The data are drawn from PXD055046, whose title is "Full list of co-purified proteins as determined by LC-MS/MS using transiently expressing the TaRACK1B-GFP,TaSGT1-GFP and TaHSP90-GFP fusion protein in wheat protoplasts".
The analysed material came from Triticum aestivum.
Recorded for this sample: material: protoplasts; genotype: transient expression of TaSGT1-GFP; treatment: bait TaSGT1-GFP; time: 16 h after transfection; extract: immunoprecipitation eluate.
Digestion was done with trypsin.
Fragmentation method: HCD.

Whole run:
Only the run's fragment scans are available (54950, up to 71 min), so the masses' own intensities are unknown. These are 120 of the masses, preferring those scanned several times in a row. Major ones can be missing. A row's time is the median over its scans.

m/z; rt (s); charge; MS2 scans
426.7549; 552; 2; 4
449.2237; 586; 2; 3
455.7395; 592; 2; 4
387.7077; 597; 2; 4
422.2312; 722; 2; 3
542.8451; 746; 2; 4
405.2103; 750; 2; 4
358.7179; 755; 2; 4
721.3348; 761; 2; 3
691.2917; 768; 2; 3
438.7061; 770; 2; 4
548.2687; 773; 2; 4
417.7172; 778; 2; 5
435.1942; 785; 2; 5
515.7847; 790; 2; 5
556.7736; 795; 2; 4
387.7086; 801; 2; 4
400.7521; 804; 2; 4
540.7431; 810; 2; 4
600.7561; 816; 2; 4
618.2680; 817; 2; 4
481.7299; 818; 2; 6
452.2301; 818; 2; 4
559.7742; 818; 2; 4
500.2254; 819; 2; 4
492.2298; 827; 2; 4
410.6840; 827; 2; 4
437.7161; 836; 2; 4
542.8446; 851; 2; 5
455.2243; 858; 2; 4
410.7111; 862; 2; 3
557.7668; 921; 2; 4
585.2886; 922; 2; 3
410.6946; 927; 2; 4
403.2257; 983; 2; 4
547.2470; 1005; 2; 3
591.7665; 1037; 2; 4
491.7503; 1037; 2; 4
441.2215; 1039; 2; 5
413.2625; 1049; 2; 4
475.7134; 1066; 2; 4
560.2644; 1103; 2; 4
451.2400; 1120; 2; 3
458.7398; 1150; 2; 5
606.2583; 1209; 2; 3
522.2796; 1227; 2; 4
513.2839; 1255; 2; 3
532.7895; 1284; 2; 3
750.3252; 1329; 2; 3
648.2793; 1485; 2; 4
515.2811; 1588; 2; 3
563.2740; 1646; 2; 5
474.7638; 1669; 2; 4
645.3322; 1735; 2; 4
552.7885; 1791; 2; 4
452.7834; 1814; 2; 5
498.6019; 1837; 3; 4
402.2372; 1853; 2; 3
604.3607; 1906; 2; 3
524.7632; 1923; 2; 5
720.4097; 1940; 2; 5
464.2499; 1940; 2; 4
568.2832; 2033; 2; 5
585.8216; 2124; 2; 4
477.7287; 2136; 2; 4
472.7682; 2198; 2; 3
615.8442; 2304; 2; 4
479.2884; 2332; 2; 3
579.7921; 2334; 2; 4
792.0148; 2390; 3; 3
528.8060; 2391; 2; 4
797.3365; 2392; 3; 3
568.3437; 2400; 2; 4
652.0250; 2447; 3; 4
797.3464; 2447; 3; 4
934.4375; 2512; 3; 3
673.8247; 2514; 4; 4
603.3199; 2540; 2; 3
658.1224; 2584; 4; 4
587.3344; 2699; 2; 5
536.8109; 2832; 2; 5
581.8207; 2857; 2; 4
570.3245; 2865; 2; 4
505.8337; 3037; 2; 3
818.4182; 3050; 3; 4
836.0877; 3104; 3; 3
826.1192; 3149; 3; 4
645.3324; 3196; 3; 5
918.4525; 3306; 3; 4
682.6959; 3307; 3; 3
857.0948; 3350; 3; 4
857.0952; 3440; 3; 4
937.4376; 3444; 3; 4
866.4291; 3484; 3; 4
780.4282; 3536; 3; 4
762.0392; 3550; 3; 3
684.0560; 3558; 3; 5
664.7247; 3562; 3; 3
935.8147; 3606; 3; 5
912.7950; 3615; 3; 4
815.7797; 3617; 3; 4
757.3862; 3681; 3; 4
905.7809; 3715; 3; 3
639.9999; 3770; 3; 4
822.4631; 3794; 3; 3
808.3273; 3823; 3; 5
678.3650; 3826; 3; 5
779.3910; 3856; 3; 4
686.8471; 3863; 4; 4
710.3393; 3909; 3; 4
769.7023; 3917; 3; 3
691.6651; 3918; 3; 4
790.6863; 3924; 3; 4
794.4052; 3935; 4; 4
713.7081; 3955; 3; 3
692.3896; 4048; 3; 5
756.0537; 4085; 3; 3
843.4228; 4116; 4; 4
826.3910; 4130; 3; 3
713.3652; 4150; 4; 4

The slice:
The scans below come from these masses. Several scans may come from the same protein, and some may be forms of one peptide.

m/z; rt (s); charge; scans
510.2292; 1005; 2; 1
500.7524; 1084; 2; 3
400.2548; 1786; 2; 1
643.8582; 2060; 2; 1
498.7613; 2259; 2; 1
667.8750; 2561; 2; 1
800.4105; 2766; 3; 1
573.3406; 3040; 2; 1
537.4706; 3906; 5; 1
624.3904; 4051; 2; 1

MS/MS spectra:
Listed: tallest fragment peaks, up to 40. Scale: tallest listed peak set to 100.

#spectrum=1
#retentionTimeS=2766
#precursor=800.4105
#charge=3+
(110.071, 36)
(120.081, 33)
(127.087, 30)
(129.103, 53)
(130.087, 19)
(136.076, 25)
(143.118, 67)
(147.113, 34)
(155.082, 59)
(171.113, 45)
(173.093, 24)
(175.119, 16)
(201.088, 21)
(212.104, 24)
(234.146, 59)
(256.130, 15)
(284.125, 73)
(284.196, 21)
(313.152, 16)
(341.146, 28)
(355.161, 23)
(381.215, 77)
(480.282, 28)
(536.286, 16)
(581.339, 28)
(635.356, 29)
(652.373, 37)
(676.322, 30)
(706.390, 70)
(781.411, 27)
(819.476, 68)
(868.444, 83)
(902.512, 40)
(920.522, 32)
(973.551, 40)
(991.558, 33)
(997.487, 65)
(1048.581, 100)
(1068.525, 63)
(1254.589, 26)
Labelled peaks:
- 147.113: y1+ +K
- 234.146: y2+ +S
- 381.215: y3+ +F
- 480.282: y4+ +V
- 652.373: y6+ +AT
- 781.411: y7+ +E
- 868.444: y8+ +S
- 997.487: y9+ +E
- 1068.525: y10+ +A
- 1254.589: y12+ +GE
- 676.322: y13++ +P
- 171.113: b2+ +AV
- 284.196: b3+ +L
- 635.356: b6+ +VDH
- 706.390: b7+ +A
- 819.476: b8+ +L
- 920.522: b9+ +T
- 991.558: b10+ +A
- 1048.581: b11+ +G
- 129.103: y1-H2O+
- 130.087: y1-NH3+
- 902.512: b9-H2O+
- 973.551: b10-H2O+
- 143.118: a2+
- 127.087: internal GP-CO
- 155.082: internal GP
- 173.093: internal TA
- 201.088: internal EA
- 212.104: internal GPG
- 284.125: internal PGE
- 341.146: internal GPGE
- 355.161: internal PGEA
- 110.071: imm. H
- 120.081: imm. F
Shortlist:
  AVLVDHALTAGPGEAESEATVFSK (prob. 99%)
Protein: Phenylalanine ammonia-lyase (LOC123137534, A0A3B6PL15)

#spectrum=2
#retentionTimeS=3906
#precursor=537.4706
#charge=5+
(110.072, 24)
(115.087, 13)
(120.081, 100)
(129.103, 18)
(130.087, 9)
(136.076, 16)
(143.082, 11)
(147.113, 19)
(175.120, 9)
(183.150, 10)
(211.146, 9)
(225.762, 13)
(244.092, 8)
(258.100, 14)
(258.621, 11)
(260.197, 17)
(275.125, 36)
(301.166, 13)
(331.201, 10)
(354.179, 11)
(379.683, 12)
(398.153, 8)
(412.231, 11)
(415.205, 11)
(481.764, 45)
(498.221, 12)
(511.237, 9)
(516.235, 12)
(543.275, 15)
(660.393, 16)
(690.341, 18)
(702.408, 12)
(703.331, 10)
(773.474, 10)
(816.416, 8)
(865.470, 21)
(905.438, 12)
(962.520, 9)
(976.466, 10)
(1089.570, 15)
Labelled peaks:
- 147.113: y1+ +K
- 412.231: y4+ +GHA
- 543.275: y5+ +M
- 690.341: y6+ +F
- 905.438: y9+ +GSA
- 976.466: y10+ +A
- 1089.570: y11+ +L
- 275.125: b2+ +HH
- 516.235: b5+ +PGS
- 258.621: b5++
- 379.683: b7++ +IE
- 415.205: b8++ +A
- 129.103: y1-H2O+
- 130.087: y1-NH3+
- 498.221: b5-H2O+
- 115.087: internal AA-CO
- 143.082: internal AA
- 398.153: internal MEH
- 511.237: internal IMEH
- 110.072: imm. H
- 120.081: imm. F
Shortlist:
  HHPGSIEAAAIMEHILAGSAFMGHAK (prob. 90%)
Protein: Phenylalanine ammonia-lyase (LOC123137534, A0A3B6PL15)

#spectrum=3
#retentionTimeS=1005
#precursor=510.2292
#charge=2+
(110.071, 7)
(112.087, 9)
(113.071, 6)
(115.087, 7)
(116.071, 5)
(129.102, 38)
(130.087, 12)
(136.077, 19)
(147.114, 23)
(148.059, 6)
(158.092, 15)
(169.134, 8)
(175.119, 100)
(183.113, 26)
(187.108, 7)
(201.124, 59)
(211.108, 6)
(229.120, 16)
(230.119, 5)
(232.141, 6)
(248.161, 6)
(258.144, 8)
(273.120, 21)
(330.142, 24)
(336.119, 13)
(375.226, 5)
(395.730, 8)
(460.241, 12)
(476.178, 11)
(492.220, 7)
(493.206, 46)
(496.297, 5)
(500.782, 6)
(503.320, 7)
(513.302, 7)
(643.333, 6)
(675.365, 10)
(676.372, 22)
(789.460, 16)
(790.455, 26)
Labelled peaks: none made
Shortlist: no reliable match

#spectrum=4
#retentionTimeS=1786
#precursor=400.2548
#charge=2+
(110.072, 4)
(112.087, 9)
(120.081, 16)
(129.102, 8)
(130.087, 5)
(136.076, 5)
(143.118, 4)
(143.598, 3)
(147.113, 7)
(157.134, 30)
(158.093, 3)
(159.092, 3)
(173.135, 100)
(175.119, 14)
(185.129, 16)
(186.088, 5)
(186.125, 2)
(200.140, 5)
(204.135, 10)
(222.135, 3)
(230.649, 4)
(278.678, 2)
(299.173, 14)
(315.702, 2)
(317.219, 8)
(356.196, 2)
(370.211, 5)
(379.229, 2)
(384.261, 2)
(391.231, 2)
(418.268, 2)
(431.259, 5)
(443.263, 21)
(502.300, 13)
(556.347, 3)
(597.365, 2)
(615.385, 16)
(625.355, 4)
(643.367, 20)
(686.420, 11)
Labelled peaks:
- 147.113: y1+ +K
- 204.135: y2+ +G
- 317.219: y3+ +I
- 431.259: y4+ +N
- 502.300: y5+ +A
- 615.385: y6+ +I
- 686.420: y7+ +A
- 185.129: b2+ +LA
- 129.102: y1-H2O+
- 130.087: y1-NH3+
- 186.125: y2-H2O+
- 157.134: a2+
- 299.173: internal IAN
- 356.196: internal ANIG
- 370.211: internal AIAN
Shortlist:
  LAIANIGK (prob. 99%)
Protein: Phenylalanine ammonia-lyase (LOC123137534, A0A3B6PL15)

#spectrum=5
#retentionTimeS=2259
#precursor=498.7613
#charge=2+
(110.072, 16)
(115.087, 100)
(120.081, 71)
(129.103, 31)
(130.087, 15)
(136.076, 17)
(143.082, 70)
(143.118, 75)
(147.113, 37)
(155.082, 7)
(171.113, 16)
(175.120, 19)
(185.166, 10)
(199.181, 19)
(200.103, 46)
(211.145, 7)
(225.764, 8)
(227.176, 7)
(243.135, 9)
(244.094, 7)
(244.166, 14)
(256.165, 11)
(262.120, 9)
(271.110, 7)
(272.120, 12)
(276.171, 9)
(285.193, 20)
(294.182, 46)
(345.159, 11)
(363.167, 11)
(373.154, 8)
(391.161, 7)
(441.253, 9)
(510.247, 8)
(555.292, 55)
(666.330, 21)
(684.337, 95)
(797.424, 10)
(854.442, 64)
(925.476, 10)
Labelled peaks:
- 147.113: y1+ +K
- 294.182: y2+ +F
- 441.253: y3+ +F
- 555.292: y5+ +GG
- 684.337: y6+ +E
- 797.424: y7+ +I
- 854.442: y8+ +G
- 925.476: y9+ +A
- 143.082: b2+ +AA
- 200.103: b3+ +G
- 129.103: y1-H2O+
- 130.087: y1-NH3+
- 276.171: y2-H2O+
- 666.330: y6-H2O+
- 115.087: a2+
- 143.118: internal GI-CO
- 171.113: internal GI
- 243.135: internal IE
- 244.094: internal EGG
- 262.120: internal GGF
- 391.161: internal EGGF
- 120.081: imm. F
Shortlist:
  AAGIEGGFFK (prob. 99%)
Protein: Phenylalanine ammonia-lyase (LOC123137534, A0A3B6PL15)

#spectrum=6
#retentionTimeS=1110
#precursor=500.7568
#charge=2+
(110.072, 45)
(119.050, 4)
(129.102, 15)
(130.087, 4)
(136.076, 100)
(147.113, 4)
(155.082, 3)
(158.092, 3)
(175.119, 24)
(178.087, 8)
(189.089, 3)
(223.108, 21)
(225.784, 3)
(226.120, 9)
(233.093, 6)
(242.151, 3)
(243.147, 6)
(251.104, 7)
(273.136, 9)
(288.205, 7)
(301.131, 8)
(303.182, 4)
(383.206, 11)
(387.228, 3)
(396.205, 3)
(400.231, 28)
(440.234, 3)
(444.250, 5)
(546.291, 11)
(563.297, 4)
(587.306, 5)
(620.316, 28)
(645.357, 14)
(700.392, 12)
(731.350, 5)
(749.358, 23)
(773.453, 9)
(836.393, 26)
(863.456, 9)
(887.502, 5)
Labelled peaks:
- 175.119: y1+ +R
- 440.234: y4+ +AGH
- 587.306: y5+ +F
- 700.392: y6+ +I
- 863.456: y7+ +Y
- 301.131: b2+ +HY
- 158.092: y1-NH3+
- 396.205: b3-H2O+
- 273.136: a2+
- 110.072: imm. H
- 136.076: imm. Y
Shortlist:
  HYIFAGHR (prob. 90%)
Protein: PROP1-like PPR domain-containing protein (LOC123069719, A0A9R1FK50)

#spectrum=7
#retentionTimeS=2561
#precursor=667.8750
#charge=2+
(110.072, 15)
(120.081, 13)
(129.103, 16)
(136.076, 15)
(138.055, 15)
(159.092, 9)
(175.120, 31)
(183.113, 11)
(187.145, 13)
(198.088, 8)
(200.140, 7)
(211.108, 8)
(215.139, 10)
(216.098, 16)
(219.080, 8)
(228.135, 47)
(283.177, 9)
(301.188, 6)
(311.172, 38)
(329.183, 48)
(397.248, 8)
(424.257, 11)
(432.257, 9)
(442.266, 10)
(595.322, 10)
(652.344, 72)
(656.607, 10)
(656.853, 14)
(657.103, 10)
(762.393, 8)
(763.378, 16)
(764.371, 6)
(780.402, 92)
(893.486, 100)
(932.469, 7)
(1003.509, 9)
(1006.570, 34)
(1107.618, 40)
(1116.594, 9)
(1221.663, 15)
Labelled peaks:
- 175.120: y1+ +R
- 432.257: y4+ +SGI
- 595.322: y5+ +Y
- 652.344: y6+ +G
- 780.402: y7+ +Q
- 893.486: y8+ +L
- 1006.570: y9+ +L
- 1107.618: y10+ +T
- 1221.663: y11+ +N
- 228.135: b2+ +IN
- 329.183: b3+ +T
- 442.266: b4+ +L
- 762.393: y7-H2O+
- 763.378: y7-NH3+
- 211.108: b2-NH3+
- 311.172: b3-H2O+
- 424.257: b4-H2O+
- 200.140: a2+
- 301.188: a3+
- 187.145: internal TL-CO
- 198.088: internal NT-H2O
- 215.139: internal TL
- 216.098: internal NT
- 136.076: imm. Y
Shortlist:
  INTLLQGYSGIR (prob. 99%)
Protein: Phenylalanine ammonia-lyase (LOC123137534, A0A3B6PL15)

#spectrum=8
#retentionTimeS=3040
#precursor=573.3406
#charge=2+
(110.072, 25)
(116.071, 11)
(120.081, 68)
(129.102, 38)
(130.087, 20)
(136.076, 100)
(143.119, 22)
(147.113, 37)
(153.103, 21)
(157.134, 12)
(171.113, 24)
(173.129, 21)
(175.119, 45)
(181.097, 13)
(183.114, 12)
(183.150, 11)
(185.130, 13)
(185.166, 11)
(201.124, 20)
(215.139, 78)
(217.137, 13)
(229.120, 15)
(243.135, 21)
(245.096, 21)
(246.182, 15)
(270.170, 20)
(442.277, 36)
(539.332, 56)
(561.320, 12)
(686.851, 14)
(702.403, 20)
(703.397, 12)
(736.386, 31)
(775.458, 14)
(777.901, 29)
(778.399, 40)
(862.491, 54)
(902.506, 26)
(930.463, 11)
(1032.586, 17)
Labelled peaks:
- 147.113: y1+ +K
- 246.182: y2+ +V
- 775.458: y7+
- 862.491: y8+ +S
- 171.113: b2+ +LG
- 129.102: y1-H2O+
- 130.087: y1-NH3+
- 153.103: b2-H2O+
- 143.119: a2+
Shortlist:
  LGISTIDSLVK (prob. 99%)
Protein: PROP1-like PPR domain-containing protein (LOC123069719, A0A9R1FK50)

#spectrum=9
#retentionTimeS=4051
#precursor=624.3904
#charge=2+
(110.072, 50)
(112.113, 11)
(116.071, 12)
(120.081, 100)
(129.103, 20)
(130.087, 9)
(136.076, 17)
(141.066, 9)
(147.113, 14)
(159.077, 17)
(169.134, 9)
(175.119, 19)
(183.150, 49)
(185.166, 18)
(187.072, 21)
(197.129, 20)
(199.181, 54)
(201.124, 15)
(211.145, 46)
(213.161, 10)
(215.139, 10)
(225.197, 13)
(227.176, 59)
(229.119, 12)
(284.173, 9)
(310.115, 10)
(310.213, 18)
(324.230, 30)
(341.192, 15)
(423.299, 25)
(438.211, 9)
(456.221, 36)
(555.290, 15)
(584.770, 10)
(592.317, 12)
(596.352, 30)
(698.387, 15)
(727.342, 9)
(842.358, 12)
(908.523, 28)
Labelled peaks:
- 147.113: y1+ +K
- 698.387: y6+
- 908.523: y8+ +PL
- 227.176: b2+ +IL
- 129.103: y1-H2O+
- 130.087: y1-NH3+
- 199.181: a2+
- 324.230: internal LLP
- 592.317: internal PLYAF
- 120.081: imm. F
- 136.076: imm. Y
Shortlist:
  ILLPLYAFLGK (prob. 90%)
Protein: PROP1-like PPR domain-containing protein (LOC123069719, A0A9R1FK50)

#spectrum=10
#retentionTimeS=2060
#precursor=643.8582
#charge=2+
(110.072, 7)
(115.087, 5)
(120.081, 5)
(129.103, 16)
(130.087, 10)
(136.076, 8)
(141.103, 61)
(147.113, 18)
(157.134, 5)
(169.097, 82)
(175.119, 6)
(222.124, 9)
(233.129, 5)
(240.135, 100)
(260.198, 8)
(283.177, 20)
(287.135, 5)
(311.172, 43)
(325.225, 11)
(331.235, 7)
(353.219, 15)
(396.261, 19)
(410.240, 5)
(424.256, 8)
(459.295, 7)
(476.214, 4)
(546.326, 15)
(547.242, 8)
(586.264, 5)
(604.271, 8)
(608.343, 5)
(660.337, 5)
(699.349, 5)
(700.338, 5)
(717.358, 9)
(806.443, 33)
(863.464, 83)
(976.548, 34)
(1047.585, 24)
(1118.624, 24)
Labelled peaks:
- 147.113: y1+ +K
- 260.198: y2+ +I
- 331.235: y3+ +A
- 459.295: y4+ +Q
- 546.326: y5+ +S
- 806.443: y7+ +PY
- 863.464: y8+ +G
- 976.548: y9+ +L
- 1047.585: y10+ +A
- 1118.624: y11+ +A
- 608.343: y12++ +P
- 169.097: b2+ +AP
- 240.135: b3+ +A
- 311.172: b4+ +A
- 424.256: b5+ +L
- 129.103: y1-H2O+
- 130.087: y1-NH3+
- 222.124: b3-H2O+
- 141.103: a2+
- 283.177: a4+
- 396.261: a5+
- 287.135: internal SQA
- 353.219: internal PAAL
- 410.240: internal PAALG
- 476.214: internal PYSQ
- 660.337: internal PYSQAI
- 136.076: imm. Y
Shortlist:
  APAALGPYSQAIK (prob. 99%)

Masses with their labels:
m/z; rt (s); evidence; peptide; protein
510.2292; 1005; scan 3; unknown; -
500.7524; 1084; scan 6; HYIFAGHR; PROP1-like PPR domain-containing protein (A0A9R1FK50)
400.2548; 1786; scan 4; LAIANIGK; Phenylalanine ammonia-lyase (A0A3B6PL15)
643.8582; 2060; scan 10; APAALGPYSQAIK; -
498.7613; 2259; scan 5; AAGIEGGFFK; Phenylalanine ammonia-lyase (A0A3B6PL15)
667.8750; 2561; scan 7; INTLLQGYSGIR; Phenylalanine ammonia-lyase (A0A3B6PL15)
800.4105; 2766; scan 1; AVLVDHALTAGPGEAESEATVFSK; Phenylalanine ammonia-lyase (A0A3B6PL15)
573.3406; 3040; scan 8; LGISTIDSLVK; PROP1-like PPR domain-containing protein (A0A9R1FK50)
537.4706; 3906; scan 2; HHPGSIEAAAIMEHILAGSAFMGHAK; Phenylalanine ammonia-lyase (A0A3B6PL15)
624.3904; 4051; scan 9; ILLPLYAFLGK; PROP1-like PPR domain-containing protein (A0A9R1FK50)

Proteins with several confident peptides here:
- Scans 1, 2, 4, 5 and 7: 5 peptides of Phenylalanine ammonia-lyase (LOC123137534, A0A3B6PL15). These scans cover residues 151-162, 227-236, 297-322, 401-408 and 582-605 of its 704 residues.
- Scans 6, 8 and 9: 3 peptides of PROP1-like PPR domain-containing protein (LOC123069719, A0A9R1FK50). These scans cover residues 358-365, 389-399 and 484-494 of its 613 residues.